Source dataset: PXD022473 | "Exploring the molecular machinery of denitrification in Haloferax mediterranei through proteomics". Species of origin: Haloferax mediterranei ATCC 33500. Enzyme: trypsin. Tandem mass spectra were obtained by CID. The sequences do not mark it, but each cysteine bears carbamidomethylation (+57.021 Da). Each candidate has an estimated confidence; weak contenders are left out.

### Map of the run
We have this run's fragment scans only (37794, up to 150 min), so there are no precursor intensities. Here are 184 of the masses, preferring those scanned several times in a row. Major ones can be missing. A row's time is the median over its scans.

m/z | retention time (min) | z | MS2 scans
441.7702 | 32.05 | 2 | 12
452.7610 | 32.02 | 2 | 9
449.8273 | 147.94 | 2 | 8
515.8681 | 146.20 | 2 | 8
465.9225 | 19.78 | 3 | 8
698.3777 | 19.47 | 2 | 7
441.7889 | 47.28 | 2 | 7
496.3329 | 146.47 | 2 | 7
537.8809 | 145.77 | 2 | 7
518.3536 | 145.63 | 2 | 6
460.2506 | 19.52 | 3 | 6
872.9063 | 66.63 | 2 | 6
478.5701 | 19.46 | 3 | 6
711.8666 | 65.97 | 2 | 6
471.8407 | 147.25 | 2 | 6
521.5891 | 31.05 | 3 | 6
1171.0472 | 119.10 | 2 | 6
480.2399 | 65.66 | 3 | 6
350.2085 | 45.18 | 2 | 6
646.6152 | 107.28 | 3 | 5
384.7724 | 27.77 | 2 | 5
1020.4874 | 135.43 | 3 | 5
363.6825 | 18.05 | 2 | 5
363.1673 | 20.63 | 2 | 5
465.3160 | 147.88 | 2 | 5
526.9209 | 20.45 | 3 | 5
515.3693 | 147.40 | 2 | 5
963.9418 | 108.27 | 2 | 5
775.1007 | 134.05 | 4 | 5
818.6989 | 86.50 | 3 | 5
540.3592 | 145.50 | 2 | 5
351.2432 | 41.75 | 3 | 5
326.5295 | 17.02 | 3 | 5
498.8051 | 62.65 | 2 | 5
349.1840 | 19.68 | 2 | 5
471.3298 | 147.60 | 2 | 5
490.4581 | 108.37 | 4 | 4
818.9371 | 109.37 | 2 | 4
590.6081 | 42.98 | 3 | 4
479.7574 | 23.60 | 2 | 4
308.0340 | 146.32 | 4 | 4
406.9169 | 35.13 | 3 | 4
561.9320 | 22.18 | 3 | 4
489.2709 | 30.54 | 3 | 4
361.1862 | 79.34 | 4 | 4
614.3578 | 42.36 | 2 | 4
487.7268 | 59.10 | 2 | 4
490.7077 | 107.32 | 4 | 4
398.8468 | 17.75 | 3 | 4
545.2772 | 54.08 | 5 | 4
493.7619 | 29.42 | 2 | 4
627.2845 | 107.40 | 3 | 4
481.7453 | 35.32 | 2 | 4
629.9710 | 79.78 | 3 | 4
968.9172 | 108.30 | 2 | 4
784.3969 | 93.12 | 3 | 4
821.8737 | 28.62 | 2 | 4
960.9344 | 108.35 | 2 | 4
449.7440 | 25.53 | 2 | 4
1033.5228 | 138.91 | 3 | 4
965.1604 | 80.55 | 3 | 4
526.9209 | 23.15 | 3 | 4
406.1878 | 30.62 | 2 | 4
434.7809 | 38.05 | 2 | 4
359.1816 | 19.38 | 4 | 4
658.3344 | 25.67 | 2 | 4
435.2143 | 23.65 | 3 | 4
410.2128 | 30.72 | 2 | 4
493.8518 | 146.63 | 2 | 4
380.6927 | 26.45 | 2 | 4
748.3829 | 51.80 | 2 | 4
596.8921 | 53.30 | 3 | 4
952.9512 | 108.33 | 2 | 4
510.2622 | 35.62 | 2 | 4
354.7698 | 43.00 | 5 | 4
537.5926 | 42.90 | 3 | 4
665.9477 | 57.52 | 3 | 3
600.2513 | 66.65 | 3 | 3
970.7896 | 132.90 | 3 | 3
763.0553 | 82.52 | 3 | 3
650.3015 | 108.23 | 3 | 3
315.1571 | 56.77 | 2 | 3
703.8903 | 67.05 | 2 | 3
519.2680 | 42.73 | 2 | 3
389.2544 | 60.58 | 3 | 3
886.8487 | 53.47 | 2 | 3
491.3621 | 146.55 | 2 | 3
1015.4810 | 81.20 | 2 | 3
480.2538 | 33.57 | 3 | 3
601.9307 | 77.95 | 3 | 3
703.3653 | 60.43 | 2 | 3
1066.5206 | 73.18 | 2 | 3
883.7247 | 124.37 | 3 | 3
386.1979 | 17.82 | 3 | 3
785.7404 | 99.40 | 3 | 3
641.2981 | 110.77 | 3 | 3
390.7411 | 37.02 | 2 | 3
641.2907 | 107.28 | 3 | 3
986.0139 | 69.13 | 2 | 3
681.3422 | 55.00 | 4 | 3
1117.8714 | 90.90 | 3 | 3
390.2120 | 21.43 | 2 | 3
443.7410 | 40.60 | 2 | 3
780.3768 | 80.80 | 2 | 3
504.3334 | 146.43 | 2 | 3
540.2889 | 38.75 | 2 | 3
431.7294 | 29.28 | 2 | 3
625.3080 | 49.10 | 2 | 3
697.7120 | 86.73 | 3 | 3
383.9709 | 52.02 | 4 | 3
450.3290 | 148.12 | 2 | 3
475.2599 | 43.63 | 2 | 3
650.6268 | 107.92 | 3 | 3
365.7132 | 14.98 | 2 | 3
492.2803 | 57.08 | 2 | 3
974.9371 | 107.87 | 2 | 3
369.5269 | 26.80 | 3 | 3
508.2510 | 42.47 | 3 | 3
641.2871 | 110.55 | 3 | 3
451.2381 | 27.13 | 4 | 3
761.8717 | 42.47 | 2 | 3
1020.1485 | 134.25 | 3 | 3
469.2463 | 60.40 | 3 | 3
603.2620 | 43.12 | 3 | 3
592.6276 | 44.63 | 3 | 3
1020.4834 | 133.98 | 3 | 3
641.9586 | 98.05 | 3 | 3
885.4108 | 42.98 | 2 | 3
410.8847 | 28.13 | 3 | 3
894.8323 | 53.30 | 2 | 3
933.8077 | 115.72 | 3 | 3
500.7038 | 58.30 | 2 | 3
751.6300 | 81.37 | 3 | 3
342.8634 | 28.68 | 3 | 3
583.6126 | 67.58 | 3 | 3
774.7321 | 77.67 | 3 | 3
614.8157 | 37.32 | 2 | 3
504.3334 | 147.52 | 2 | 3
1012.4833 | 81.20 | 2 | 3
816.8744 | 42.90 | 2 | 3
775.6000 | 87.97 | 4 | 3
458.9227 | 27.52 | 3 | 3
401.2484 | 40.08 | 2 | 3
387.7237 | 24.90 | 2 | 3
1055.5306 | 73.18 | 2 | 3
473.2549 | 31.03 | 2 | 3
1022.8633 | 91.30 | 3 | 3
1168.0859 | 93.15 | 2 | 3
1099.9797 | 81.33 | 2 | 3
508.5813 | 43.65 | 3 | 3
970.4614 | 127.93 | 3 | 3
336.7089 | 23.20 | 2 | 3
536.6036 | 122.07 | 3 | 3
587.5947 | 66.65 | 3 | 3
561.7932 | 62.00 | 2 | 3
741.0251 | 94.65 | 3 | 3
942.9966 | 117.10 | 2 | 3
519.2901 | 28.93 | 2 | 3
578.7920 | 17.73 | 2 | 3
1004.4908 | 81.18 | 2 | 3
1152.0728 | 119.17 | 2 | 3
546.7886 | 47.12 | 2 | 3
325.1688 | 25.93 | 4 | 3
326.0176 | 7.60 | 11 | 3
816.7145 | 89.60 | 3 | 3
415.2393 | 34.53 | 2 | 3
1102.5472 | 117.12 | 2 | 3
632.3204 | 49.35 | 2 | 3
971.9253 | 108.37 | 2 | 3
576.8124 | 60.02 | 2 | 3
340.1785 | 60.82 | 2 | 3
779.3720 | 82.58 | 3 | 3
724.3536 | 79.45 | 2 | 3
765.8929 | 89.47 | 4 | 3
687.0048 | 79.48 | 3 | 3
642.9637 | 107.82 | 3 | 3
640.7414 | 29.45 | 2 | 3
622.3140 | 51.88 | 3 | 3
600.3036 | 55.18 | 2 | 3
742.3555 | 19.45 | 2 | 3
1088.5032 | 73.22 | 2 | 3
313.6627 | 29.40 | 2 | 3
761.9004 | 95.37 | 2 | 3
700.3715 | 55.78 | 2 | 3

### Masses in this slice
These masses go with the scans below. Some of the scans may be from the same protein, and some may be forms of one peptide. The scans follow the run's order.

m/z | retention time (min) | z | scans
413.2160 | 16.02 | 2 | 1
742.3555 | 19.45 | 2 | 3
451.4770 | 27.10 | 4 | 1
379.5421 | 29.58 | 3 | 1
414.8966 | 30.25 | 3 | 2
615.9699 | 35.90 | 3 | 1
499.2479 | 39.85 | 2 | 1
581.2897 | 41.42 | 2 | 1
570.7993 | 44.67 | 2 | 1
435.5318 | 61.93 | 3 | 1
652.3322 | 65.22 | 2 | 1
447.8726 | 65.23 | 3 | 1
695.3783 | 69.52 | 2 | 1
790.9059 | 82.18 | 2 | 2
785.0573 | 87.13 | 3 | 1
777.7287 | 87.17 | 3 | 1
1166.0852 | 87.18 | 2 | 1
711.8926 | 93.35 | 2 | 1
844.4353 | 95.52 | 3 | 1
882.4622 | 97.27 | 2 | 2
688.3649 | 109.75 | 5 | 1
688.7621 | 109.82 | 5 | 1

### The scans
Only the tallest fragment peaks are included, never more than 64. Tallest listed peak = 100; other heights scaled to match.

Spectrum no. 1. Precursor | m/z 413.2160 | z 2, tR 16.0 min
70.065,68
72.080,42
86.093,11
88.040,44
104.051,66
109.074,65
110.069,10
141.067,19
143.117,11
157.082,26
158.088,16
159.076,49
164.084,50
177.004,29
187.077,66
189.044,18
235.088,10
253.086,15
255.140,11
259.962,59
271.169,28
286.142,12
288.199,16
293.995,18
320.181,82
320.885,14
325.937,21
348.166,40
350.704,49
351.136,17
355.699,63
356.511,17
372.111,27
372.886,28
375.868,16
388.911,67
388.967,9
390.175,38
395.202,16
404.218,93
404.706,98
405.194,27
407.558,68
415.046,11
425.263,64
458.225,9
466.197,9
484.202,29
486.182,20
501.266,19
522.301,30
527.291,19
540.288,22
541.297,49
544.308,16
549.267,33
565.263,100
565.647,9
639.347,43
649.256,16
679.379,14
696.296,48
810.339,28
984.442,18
Assigned peaks:
| m/z | ion |
|---|---|
| 72.080 | imm V |
| 88.040 | a1 |
| 110.069 | imm H |
| 159.076 | a2 |
| 286.142 | b3 |
| 288.199 | y2 |
| 320.181 | y5^2+ |
| 355.699 | y6^2+ |
| 404.706 | precursor-NH3^2+ |
| 425.263 | y3 |
| 540.288 | y4 |
| 639.347 | y5 |
Match: DAVDHLR
ID confidence: likely, 70%
Source protein: Probable histidine ammonia-lyase (hutH, I3RB43), if the peptide is right

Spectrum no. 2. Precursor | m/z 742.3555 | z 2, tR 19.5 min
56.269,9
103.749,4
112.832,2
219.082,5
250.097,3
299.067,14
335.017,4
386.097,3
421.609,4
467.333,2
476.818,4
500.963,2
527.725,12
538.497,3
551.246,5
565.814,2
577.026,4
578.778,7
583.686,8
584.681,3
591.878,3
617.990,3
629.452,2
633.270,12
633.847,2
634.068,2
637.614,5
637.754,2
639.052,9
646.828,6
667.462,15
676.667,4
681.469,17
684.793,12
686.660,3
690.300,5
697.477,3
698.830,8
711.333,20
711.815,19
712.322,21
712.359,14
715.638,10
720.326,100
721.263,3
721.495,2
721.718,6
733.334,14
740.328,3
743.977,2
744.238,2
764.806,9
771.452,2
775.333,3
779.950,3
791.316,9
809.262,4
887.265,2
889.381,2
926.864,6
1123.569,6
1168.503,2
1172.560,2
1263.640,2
Assigned peaks: none
Match: no peptide assigned

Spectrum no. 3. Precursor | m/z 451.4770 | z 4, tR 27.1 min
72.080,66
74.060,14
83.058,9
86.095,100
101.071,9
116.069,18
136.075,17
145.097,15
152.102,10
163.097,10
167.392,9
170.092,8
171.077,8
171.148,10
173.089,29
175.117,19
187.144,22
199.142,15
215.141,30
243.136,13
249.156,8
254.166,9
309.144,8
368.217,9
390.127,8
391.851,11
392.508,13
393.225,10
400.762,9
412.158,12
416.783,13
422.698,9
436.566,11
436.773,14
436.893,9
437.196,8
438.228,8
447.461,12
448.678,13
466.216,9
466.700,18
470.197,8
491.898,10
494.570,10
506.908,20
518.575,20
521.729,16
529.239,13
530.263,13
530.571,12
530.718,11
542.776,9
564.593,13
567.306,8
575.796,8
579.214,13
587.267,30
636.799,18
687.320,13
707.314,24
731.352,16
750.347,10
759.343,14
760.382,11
Assigned peaks:
| m/z | ion |
|---|---|
| 72.080 | imm V |
| 74.060 | imm T |
| 86.095 | imm L/I |
| 145.097 | int(TA-CO) |
| 173.089 | int(TA) |
| 175.117 | y1 |
| 187.144 | a2 |
| 215.141 | b2 |
| 391.851 | y9^3+ |
| 422.698 | y6^2+ |
| 521.729 | y8-H2O^2+ |
| 530.718 | y8^2+ |
| 579.214 | y4 |
| 587.267 | y9^2+ |
| 636.799 | y10^2+ |
| 687.320 | y11^2+ |
| 707.314 | y5 |
| 750.347 | b14^2+ |
| 759.343 | y13^2+ |
Match: LTAGSTVLESHKDCER
ID confidence: near certain, 99%
Source protein: Probable histidine ammonia-lyase (hutH, I3RB43)

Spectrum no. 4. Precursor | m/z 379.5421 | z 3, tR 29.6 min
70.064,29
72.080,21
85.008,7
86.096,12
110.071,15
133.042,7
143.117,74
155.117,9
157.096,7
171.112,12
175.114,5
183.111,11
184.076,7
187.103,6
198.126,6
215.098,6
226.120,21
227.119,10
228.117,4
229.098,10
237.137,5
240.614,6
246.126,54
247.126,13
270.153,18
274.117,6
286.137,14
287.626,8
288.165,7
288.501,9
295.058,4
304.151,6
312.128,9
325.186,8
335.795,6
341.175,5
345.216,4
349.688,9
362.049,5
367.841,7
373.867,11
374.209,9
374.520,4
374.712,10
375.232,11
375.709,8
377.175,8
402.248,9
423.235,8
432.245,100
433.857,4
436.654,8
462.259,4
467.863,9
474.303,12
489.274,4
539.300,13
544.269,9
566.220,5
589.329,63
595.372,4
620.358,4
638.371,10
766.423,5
Assigned peaks:
| m/z | ion |
|---|---|
| 70.064 | imm P |
| 72.080 | imm V |
| 86.096 | imm L/I |
| 110.071 | imm H |
| 133.042 | a1 |
| 246.126 | a2 |
| 270.153 | y5^2+ |
| 274.117 | b2 |
| 325.186 | int(PQV) |
| 345.216 | y3 |
| 373.867 | precursor-NH3^3+ |
| 402.248 | y4 |
| 432.245 | y8^2+ |
| 539.300 | y5 |
| 638.371 | y6 |
| 766.423 | y7 |
Match: CLPQVHGAVR
ID confidence: very likely, 90%
Source protein: Probable histidine ammonia-lyase (hutH, I3RB43)
Probable second peptide in the scan: AVDVLSR/2 at m/z 380.23, with b2 171.112, b3 286.137, y3 375.232, y4 474.303, y5 589.329

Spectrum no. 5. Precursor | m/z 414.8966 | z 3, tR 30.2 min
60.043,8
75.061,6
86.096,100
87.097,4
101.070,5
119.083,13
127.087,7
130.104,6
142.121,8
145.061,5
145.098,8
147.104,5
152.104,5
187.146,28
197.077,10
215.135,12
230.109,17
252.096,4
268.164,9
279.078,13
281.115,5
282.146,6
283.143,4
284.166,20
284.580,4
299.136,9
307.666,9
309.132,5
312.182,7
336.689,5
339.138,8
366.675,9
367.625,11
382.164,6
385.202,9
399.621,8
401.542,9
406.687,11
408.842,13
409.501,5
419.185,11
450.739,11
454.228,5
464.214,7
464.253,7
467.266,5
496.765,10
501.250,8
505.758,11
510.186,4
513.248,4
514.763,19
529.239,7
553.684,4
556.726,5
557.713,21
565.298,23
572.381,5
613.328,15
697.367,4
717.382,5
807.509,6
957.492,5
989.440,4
Assigned peaks:
| m/z | ion |
|---|---|
| 60.043 | imm S |
| 86.096 | imm L/I |
| 187.146 | a2 |
| 215.135 | b2 |
| 230.109 | int(TAG) |
| 268.164 | b3-H2O |
| 284.166 | y2 |
| 450.739 | y8^2+ |
| 505.758 | y10-H2O^2+ |
| 514.763 | y10^2+ |
| 565.298 | y11^2+ |
| 613.328 | y5 |
| 957.492 | y9 |
Match: LTAGSTVLESHK
ID confidence: near certain, 99%
Source protein: Probable histidine ammonia-lyase (hutH, I3RB43)

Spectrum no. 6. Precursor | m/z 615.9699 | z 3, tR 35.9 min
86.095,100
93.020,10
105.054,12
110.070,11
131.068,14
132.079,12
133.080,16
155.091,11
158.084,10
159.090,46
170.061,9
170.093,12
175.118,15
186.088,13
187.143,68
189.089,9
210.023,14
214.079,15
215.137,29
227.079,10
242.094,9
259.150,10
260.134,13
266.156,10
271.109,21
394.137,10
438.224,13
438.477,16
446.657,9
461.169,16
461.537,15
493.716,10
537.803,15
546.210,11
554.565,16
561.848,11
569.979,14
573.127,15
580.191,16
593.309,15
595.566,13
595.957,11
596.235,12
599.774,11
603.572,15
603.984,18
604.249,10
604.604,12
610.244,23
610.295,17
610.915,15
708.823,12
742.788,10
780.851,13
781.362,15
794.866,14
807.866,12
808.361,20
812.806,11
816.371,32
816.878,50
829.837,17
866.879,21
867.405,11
Assigned peaks: none
Match: unidentified

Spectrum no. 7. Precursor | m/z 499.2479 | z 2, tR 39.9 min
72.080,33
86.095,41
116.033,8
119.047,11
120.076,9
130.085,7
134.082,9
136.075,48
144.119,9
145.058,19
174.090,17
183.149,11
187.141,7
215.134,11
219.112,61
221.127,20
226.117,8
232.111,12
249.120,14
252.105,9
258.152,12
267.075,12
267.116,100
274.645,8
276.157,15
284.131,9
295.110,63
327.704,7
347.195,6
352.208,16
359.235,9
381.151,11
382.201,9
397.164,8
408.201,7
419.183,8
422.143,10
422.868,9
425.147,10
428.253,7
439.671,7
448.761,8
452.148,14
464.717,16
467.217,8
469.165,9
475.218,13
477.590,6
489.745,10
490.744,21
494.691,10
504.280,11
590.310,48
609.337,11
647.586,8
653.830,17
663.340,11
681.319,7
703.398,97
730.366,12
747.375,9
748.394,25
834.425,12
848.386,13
Assigned peaks:
| m/z | ion |
|---|---|
| 72.080 | imm V |
| 86.095 | imm L/I |
| 130.085 | y1-NH3 |
| 136.075 | imm Y |
| 267.116 | a2 |
| 276.157 | y2 |
| 295.110 | b2 |
| 347.195 | y3 |
| 352.208 | y7^2+ |
| 408.201 | b3 |
| 428.253 | y4-H2O |
| 490.744 | precursor-NH3^2+ |
| 590.310 | y6 |
| 703.398 | y7 |
| 834.425 | y8 |
Match: YMLGSVAEK
ID confidence: very likely, 90%
Source protein: Universal stress protein (uspA, I3R6M7)

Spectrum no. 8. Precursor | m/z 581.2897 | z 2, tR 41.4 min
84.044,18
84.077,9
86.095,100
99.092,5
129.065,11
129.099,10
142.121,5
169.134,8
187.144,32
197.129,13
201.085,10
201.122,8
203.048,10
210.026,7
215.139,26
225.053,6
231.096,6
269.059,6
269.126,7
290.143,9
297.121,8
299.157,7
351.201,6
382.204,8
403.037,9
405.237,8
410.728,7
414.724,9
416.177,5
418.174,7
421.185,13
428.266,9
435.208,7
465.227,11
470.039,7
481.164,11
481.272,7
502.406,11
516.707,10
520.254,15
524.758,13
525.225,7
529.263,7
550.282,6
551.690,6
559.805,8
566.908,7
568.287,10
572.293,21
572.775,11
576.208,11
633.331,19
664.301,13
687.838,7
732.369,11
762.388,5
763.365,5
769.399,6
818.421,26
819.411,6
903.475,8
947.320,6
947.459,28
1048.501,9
Assigned peaks: none
Match: no peptide assigned

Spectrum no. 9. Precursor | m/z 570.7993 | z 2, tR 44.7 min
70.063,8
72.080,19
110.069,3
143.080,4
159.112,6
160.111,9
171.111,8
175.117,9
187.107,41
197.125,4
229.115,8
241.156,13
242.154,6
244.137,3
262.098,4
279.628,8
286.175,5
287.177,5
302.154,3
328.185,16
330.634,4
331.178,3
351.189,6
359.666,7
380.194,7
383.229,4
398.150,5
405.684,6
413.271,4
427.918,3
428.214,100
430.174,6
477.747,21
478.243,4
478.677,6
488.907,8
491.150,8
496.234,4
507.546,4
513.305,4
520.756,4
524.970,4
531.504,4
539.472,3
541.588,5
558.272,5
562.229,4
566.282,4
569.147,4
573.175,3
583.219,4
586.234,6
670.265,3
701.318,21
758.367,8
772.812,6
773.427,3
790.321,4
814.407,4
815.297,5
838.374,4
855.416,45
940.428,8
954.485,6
Assigned peaks:
| m/z | ion |
|---|---|
| 70.063 | imm P |
| 72.080 | imm V |
| 159.112 | a2 |
| 175.117 | y1 |
| 187.107 | b2 |
| 286.175 | b3 |
| 383.229 | b4 |
| 428.214 | y7^2+ |
| 477.747 | y8^2+ |
| 566.282 | int(PPLEE) |
| 758.367 | y6 |
| 855.416 | y7 |
| 954.485 | y8 |
Match: SVVPPLEEDR
ID confidence: very likely, 90%
Source protein: Probable histidine ammonia-lyase (hutH, I3RB43)

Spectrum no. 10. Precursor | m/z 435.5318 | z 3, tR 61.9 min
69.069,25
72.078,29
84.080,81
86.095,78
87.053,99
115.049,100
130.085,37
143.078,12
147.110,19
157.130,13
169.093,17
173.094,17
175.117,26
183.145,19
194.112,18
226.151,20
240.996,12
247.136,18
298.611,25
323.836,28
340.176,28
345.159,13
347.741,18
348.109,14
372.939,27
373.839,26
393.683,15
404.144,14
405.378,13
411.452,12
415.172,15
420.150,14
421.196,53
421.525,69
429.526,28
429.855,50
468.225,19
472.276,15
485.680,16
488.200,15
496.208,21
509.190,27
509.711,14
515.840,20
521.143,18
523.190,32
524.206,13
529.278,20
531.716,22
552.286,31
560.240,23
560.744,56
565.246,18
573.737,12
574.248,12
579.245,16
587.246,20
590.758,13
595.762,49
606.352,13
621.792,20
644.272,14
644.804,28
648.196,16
Assigned peaks: none
Match: no reliable match

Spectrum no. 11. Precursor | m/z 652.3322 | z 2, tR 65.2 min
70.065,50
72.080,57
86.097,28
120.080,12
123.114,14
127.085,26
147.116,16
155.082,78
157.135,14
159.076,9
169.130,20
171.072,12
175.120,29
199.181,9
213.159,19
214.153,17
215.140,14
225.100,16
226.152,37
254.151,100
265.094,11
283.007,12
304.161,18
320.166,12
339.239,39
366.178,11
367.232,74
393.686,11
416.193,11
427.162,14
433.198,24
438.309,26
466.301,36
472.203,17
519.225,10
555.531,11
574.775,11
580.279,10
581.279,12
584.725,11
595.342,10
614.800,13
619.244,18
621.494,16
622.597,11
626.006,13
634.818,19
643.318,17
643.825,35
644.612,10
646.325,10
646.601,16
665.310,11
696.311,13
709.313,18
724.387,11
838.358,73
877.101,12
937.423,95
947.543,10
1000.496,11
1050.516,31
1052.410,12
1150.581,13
Assigned peaks:
| m/z | ion |
|---|---|
| 70.065 | imm P |
| 72.080 | imm V |
| 86.097 | imm L/I |
| 120.080 | imm F |
| 127.085 | a2 |
| 155.082 | b2 |
| 175.120 | y1 |
| 213.159 | int(VL) |
| 226.152 | a3 |
| 254.151 | b3 |
| 304.161 | y2 |
| 339.239 | a4 |
| 367.232 | b4 |
| 433.198 | y3 |
| 438.309 | a5 |
| 466.301 | b5 |
| 580.279 | y4 |
| 595.342 | b6 |
| 643.318 | precursor-H2O^2+ |
| 643.825 | precursor-NH3^2+ |
| 709.313 | y5 |
| 724.387 | b7 |
| 838.358 | y6 |
| 937.423 | y7 |
| 1000.496 | b9 |
| 1050.516 | y8 |
Match: GPVLVEEFEER
ID confidence: near certain, 99%
Source protein: Universal stress protein (uspA, I3R6M7)

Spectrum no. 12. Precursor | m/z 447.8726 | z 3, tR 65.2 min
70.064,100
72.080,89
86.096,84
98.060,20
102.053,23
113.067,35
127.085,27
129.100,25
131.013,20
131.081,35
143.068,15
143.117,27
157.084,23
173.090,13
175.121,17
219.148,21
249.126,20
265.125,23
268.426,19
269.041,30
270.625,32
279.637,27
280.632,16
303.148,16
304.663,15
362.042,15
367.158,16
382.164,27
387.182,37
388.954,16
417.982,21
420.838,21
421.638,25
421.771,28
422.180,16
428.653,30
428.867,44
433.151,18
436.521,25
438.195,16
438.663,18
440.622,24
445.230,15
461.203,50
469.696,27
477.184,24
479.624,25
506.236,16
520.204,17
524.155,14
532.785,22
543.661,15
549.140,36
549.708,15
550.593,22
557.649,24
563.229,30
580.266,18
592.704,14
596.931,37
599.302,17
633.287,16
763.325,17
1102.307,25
Assigned peaks: none
Match: no confident match

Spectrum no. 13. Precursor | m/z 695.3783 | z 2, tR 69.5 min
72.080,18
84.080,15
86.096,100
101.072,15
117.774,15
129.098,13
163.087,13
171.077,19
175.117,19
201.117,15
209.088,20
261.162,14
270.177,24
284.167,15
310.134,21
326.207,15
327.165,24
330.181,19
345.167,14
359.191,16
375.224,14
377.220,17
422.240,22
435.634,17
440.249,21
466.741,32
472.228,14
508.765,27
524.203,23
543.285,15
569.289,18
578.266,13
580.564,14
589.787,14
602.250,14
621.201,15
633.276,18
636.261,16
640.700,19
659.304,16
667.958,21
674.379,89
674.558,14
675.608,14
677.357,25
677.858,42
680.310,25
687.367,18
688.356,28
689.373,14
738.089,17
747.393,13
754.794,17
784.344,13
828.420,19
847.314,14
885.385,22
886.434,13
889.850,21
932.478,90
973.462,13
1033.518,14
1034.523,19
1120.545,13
Assigned peaks:
| m/z | ion |
|---|---|
| 72.080 | imm V |
| 86.096 | imm L/I |
| 129.098 | a2 |
| 175.117 | y1 |
| 270.177 | b3 |
| 440.249 | b5-H2O |
| 466.741 | y8^2+ |
| 688.356 | y6 |
| 932.478 | y8 |
| 1033.518 | y9 |
| 1120.545 | y10 |
Match: GVLSTPFPSVTER
ID confidence: very likely, 90%
Source protein: Uncharacterized protein (HFX_5173, I3R9U7)

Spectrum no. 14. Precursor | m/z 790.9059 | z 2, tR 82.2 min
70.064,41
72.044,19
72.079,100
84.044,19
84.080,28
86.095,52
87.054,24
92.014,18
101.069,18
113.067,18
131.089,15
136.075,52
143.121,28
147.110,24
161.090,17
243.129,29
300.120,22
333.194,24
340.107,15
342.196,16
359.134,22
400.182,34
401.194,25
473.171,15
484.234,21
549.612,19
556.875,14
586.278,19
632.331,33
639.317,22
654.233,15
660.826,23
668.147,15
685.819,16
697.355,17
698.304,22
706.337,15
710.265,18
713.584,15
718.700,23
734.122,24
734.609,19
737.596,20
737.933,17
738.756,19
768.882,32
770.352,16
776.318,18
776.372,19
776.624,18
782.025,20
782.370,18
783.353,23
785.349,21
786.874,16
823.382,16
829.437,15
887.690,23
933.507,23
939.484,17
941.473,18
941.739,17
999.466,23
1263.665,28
Assigned peaks: none
Match: not identified

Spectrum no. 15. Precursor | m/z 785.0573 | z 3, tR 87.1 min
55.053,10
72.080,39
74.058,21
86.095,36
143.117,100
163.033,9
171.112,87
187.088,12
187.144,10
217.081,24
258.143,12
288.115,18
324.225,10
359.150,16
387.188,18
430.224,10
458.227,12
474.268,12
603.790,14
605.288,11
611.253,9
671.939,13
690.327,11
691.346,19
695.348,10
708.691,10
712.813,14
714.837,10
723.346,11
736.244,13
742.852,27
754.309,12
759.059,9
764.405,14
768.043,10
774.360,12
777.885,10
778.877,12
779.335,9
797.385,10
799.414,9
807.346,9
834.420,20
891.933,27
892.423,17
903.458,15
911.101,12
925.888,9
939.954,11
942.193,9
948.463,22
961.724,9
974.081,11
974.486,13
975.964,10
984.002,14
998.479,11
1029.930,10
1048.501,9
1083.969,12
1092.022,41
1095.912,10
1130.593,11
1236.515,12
Assigned peaks:
| m/z | ion |
|---|---|
| 72.080 | imm V |
| 86.095 | imm L/I |
| 143.117 | a2 |
| 171.112 | b2 |
| 217.081 | int(SE) |
| 258.143 | b3 |
| 387.188 | b4 |
| 458.227 | b5 |
| 474.268 | y4 |
| 777.885 | y15^2+ |
| 799.414 | b8 |
| 834.420 | y16^2+ |
| 891.933 | y17^2+ |
| 903.458 | y8 |
| 939.954 | y18-NH3^2+ |
| 948.463 | y18^2+ |
| 974.486 | y9 |
| 984.002 | y19^2+ |
| 1048.501 | y20^2+ |
| 1092.022 | y21^2+ |
| 1130.593 | y11 |
Match: AVSEAIDIATETGVANVTDAVER with a sodium ion in place of a proton (+21.982 Da); the site is not settled
ID confidence: very likely, 90%
Source protein: Universal stress protein (uspA, I3R6M7)

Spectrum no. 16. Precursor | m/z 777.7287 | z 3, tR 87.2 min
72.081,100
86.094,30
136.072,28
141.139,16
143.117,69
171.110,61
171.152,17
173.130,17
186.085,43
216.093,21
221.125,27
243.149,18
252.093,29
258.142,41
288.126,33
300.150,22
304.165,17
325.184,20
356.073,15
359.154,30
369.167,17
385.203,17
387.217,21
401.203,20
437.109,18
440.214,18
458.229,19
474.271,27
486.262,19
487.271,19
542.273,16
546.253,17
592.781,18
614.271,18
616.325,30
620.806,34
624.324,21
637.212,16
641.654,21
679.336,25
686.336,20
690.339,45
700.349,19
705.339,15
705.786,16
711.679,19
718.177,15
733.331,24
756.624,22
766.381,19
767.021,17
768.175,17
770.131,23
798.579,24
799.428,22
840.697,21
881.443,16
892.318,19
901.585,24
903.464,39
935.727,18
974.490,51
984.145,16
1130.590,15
Compared with scan 15, this peptide measures about 21.99 Da lighter. Recurring here: scan 15's b2, b3, b5, b8, y4, y8, y9 and y11.
Assigned peaks:
| m/z | ion |
|---|---|
| 72.081 | imm V |
| 86.094 | imm L/I |
| 143.117 | a2 |
| 171.110 | b2 |
| 258.142 | b3 |
| 304.165 | y2 |
| 440.214 | b5-H2O |
| 458.229 | b5 |
| 474.271 | y4 |
| 616.325 | y12^2+ |
| 686.336 | b7 |
| 690.339 | y6 |
| 799.428 | b8 |
| 903.464 | y8 |
| 974.490 | y9 |
| 1130.590 | y11 |
Match: AVSEAIDIATETGVANVTDAVER
ID confidence: near certain, 99%
Source protein: Universal stress protein (uspA, I3R6M7)

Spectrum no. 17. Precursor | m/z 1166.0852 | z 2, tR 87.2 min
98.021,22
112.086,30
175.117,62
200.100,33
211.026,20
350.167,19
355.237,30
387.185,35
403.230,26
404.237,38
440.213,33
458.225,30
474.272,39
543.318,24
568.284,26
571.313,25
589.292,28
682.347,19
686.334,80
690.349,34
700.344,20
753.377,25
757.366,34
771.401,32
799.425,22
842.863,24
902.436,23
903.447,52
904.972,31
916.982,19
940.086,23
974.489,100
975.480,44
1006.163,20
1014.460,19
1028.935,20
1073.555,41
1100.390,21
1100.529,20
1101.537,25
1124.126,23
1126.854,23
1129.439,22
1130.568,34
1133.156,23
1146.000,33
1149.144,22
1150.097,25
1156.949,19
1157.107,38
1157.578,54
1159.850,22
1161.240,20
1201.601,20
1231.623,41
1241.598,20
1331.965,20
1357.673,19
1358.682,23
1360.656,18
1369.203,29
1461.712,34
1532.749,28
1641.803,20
The same neutral mass as scan 16, at another charge and at about the same time. Shared peaks include that scan's b5, b7, b8, y4, y6, y8, y9 and y11.
Assigned peaks:
| m/z | ion |
|---|---|
| 112.086 | imm R-NH3 |
| 175.117 | y1 |
| 387.185 | b4 |
| 403.230 | y3 |
| 440.213 | b5-H2O |
| 458.225 | b5 |
| 474.272 | y4 |
| 571.313 | b6 |
| 589.292 | y5 |
| 686.334 | b7 |
| 690.349 | y6 |
| 771.401 | y7-H2O |
| 799.425 | b8 |
| 903.447 | y8 |
| 974.489 | y9 |
| 1073.555 | y10 |
| 1100.529 | b11 |
| 1101.537 | b11 13C |
| 1130.568 | y11 |
| 1157.578 | precursor-NH3^2+ |
| 1201.601 | b12 |
| 1231.623 | y12 |
| 1357.673 | b14 |
| 1358.682 | b14 13C |
| 1360.656 | y13 |
| 1461.712 | y14 |
| 1532.749 | y15 |
| 1641.803 | b17 |
Match: AVSEAIDIATETGVANVTDAVER
ID confidence: near certain, 99%
Source protein: Universal stress protein (uspA, I3R6M7)

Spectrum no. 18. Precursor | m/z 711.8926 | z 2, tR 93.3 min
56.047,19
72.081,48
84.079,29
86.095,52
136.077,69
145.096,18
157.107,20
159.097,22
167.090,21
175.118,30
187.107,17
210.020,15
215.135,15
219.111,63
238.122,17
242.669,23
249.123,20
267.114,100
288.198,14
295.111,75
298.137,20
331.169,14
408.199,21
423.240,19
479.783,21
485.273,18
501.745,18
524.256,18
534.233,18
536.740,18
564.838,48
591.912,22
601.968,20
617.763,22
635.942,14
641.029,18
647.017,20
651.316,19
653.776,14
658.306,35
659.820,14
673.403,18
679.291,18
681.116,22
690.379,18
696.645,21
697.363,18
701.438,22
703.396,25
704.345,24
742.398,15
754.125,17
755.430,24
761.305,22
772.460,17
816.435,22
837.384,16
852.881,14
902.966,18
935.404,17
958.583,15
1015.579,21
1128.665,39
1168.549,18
Compared with scan 7, the neutral mass is about 425.29 Da heavier. Shared peaks include that scan's b2 and b3. Moved by the same mass: that scan's y2 to 701.438 (y5 here), y6 to 1015.579 (y9 here), y7 to 1128.665 (y10 here).
Assigned peaks:
| m/z | ion |
|---|---|
| 72.081 | imm V |
| 86.095 | imm L/I |
| 136.077 | imm Y |
| 157.107 | y1-H2O |
| 175.118 | y1 |
| 187.107 | int(SV) |
| 267.114 | a2 |
| 288.198 | y2 |
| 295.111 | b2 |
| 408.199 | b3 |
| 479.783 | y8^2+ |
| 534.233 | b5-H2O |
| 564.838 | y10^2+ |
| 651.316 | b6 |
| 701.438 | y5 |
| 704.345 | b7-H2O |
| 755.430 | y6-NH3 |
| 772.460 | y6 |
| 958.583 | y8 |
| 1015.579 | y9 |
| 1128.665 | y10 |
Match: YMLGSVAEK[Carbamyl]LLR
ID confidence: likely, 65%
Source protein: Universal stress protein (uspA, I3R6M7), if the peptide is right

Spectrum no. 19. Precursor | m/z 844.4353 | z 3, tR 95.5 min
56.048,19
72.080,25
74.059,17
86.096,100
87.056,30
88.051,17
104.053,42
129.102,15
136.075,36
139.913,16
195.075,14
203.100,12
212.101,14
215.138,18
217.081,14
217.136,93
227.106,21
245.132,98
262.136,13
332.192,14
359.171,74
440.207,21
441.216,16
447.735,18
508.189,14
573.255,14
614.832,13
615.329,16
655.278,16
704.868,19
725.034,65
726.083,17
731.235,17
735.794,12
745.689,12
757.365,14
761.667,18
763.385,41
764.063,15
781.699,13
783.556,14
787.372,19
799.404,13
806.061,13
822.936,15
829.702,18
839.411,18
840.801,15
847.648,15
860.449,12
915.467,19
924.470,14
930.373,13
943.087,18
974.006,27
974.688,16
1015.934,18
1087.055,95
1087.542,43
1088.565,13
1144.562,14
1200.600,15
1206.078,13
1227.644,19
Assigned peaks:
| m/z | ion |
|---|---|
| 72.080 | imm V |
| 74.059 | imm T |
| 86.096 | imm L/I |
| 87.056 | imm N |
| 104.053 | imm M |
| 136.075 | imm Y |
| 212.101 | int(NP) |
| 215.138 | int(LT) |
| 217.081 | int(ES) |
| 217.136 | a2 |
| 245.132 | b2 |
| 359.171 | b3 |
| 447.735 | y8-H2O^2+ |
| 725.034 | y19^3+ |
| 799.404 | y7 |
| 860.449 | y15^2+ |
| 915.467 | y16-H2O^2+ |
| 924.470 | y16^2+ |
| 974.006 | y17^2+ |
| 1087.055 | y19^2+ |
| 1200.600 | y21^2+ |
| 1227.644 | y11 |
Match: MLNPEVQESYLPAFLTEHSGLR
ID confidence: very likely, 90%
Source protein: Probable histidine ammonia-lyase (hutH, I3RB43)

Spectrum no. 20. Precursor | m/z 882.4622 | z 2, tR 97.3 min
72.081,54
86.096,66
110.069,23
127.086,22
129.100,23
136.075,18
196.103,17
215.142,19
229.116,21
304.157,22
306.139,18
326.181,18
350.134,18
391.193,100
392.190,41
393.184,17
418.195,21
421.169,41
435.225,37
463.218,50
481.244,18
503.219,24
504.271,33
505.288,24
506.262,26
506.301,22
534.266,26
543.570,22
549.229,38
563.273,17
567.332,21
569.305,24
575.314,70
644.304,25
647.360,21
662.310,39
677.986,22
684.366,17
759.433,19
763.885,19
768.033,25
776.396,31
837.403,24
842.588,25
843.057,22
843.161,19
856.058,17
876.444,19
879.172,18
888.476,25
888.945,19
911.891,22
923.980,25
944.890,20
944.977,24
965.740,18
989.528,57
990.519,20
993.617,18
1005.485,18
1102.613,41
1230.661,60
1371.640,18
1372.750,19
Assigned peaks:
| m/z | ion |
|---|---|
| 86.096 | imm L/I |
| 136.075 | imm Y |
| 229.116 | b2 |
| 304.157 | y2 |
| 350.134 | int(DYA) |
| 391.193 | y3 |
| 421.169 | int(DYAA) |
| 435.225 | a4 |
| 463.218 | b4 |
| 504.271 | y4 |
| 506.262 | a5 |
| 534.266 | b5 |
| 575.314 | y5 |
| 644.304 | b7-H2O |
| 662.310 | b7 |
| 759.433 | y7 |
| 876.444 | b9 |
| 888.476 | y8 |
| 989.528 | y9 |
| 1005.485 | b10 |
| 1102.613 | y10 |
| 1230.661 | y12 |
| 1372.750 | y14 |
Match: LDYAAGALTELAAISER
ID confidence: near certain, 99%
Source protein: Probable histidine ammonia-lyase (hutH, I3RB43)

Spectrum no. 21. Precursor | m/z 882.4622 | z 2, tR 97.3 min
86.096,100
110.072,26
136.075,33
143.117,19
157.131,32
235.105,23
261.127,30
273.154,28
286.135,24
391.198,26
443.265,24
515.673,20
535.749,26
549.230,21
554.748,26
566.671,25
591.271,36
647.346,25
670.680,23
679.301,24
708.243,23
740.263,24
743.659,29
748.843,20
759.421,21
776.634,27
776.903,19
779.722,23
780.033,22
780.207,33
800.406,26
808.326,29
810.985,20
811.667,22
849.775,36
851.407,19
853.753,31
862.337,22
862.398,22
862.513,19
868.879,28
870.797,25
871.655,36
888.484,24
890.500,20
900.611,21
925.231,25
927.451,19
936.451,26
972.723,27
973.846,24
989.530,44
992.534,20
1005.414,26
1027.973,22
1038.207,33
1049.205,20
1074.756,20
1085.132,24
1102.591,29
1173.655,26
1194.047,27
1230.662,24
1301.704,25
The same precursor as scan 20 and at about the same time. Recurring here: that scan's y3, y7, y8, y9, y10 and y12.
Assigned peaks:
| m/z | ion |
|---|---|
| 86.096 | imm L/I |
| 136.075 | imm Y |
| 391.198 | y3 |
| 591.271 | b6 |
| 759.421 | y7 |
| 888.484 | y8 |
| 989.530 | y9 |
| 1102.591 | y10 |
| 1173.655 | y11 |
| 1230.662 | y12 |
| 1301.704 | y13 |
Match: LDYAAGALTELAAISER
ID confidence: near certain, 99%
Source protein: Probable histidine ammonia-lyase (hutH, I3RB43)

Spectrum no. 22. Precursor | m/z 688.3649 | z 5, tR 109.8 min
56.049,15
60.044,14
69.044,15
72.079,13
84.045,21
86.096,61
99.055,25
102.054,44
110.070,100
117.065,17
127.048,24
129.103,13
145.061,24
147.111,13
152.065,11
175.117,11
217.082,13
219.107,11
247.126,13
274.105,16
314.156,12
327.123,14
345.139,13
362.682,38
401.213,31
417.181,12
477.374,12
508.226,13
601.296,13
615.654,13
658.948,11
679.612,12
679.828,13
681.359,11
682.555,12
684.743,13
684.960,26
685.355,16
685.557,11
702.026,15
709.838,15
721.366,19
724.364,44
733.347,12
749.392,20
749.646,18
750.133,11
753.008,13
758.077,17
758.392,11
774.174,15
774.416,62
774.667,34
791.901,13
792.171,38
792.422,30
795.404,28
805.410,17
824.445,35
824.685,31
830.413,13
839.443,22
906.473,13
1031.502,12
Assigned peaks:
| m/z | ion |
|---|---|
| 60.044 | imm S |
| 72.079 | imm V |
| 84.045 | imm E-H2O |
| 86.096 | imm L/I |
| 102.054 | imm E |
| 110.070 | imm H |
| 117.065 | a2 |
| 127.048 | b2-H2O |
| 145.061 | b2 |
| 175.117 | y1 |
| 274.105 | b3 |
| 314.156 | y5^2+ |
| 345.139 | b4 |
| 362.682 | y6^2+ |
| 401.213 | y3 |
| 684.743 | precursor-H2O^5+ |
| 684.960 | precursor-NH3^5+ |
| 702.026 | y19^3+ |
| 724.364 | y6 |
| 795.404 | y7 |
| 839.443 | y23^3+ |
Match: GSEAVLEHVLDIAEMHGAALHLLHVAPPEPER
ID confidence: very likely, 90%
Source protein: Universal stress protein (uspA, I3R6M7)

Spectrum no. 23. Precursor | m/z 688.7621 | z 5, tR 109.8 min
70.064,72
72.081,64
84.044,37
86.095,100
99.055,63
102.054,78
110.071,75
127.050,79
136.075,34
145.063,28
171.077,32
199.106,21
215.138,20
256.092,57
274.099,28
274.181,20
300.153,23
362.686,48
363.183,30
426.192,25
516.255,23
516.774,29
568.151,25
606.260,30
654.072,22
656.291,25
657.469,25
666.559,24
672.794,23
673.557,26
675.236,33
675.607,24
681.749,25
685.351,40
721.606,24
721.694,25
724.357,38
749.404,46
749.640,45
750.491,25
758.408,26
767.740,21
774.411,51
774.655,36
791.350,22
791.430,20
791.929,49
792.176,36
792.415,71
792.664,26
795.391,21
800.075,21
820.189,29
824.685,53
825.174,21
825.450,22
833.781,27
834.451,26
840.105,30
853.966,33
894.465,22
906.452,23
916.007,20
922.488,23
Assigned peaks:
| m/z | ion |
|---|---|
| 70.064 | imm P |
| 72.081 | imm V |
| 84.044 | imm E-H2O |
| 86.095 | imm L/I |
| 102.054 | imm E |
| 110.071 | imm H |
| 127.050 | b2-H2O |
| 145.063 | b2 |
| 256.092 | b3-H2O |
| 274.099 | b3 |
| 300.153 | int(EAV) |
| 362.686 | y6^2+ |
| 426.192 | b5-H2O |
| 516.255 | y9^2+ |
| 724.357 | y6 |
| 795.391 | y7 |
| 825.450 | y15^2+ |
| 853.966 | y16^2+ |
| 894.465 | y8 |
| 922.488 | y17^2+ |
Match: GSEAVLEHVLDIAEMHGAALHLLHVAPPEPER picked at isotope +2
ID confidence: very likely, 90%
Source protein: Universal stress protein (uspA, I3R6M7)

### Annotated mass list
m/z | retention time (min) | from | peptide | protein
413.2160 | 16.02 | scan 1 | DAVDHLR (uncertain) | hutH, if the peptide is right
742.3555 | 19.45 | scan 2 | no label | -
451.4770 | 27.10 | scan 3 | LTAGSTVLESHKDCER | hutH
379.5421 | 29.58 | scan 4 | CLPQVHGAVR | hutH
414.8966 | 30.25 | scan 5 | LTAGSTVLESHK | hutH
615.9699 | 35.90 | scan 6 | no label | -
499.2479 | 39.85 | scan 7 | YMLGSVAEK | uspA
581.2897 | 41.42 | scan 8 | no label | -
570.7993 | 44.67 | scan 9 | SVVPPLEEDR | hutH
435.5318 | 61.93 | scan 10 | no label | -
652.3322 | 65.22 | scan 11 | GPVLVEEFEER | uspA
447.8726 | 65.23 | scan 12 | no label | -
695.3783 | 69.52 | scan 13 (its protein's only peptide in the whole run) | GVLSTPFPSVTER | Uncharacterized protein (I3R9U7) (rests on one peptide)
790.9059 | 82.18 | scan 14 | no label | -
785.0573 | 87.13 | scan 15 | AVSEAIDIATETGVANVTDAVER + a sodium ion in place of a proton (+21.982 Da) (site open) | uspA
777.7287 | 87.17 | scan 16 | AVSEAIDIATETGVANVTDAVER | uspA
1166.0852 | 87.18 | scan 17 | AVSEAIDIATETGVANVTDAVER | uspA
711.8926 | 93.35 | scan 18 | YMLGSVAEK[Carbamyl]LLR (uncertain) | uspA, if the peptide is right
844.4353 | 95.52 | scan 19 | MLNPEVQESYLPAFLTEHSGLR | hutH
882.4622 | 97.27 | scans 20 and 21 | LDYAAGALTELAAISER | hutH
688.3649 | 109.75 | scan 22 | GSEAVLEHVLDIAEMHGAALHLLHVAPPEPER | uspA
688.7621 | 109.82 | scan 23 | GSEAVLEHVLDIAEMHGAALHLLHVAPPEPER picked at isotope +2 | uspA

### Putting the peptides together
- Scans 3, 4, 5, 9, 19, 20 and 21: 6 peptides of Probable histidine ammonia-lyase (hutH, I3RB43). These scans cover residues 266-281, 290-299, 355-371, 376-397 and 489-498 of its 525 residues. Scan 1 may belong here too.
- Scans 7, 11, 15, 16, 17, 22 and 23: 4 peptides of Universal stress protein (uspA, I3R6M7). These scans cover residues 14-45, 197-207, 211-233 and 266-274 of its 293 residues. Scan 18 may belong here too.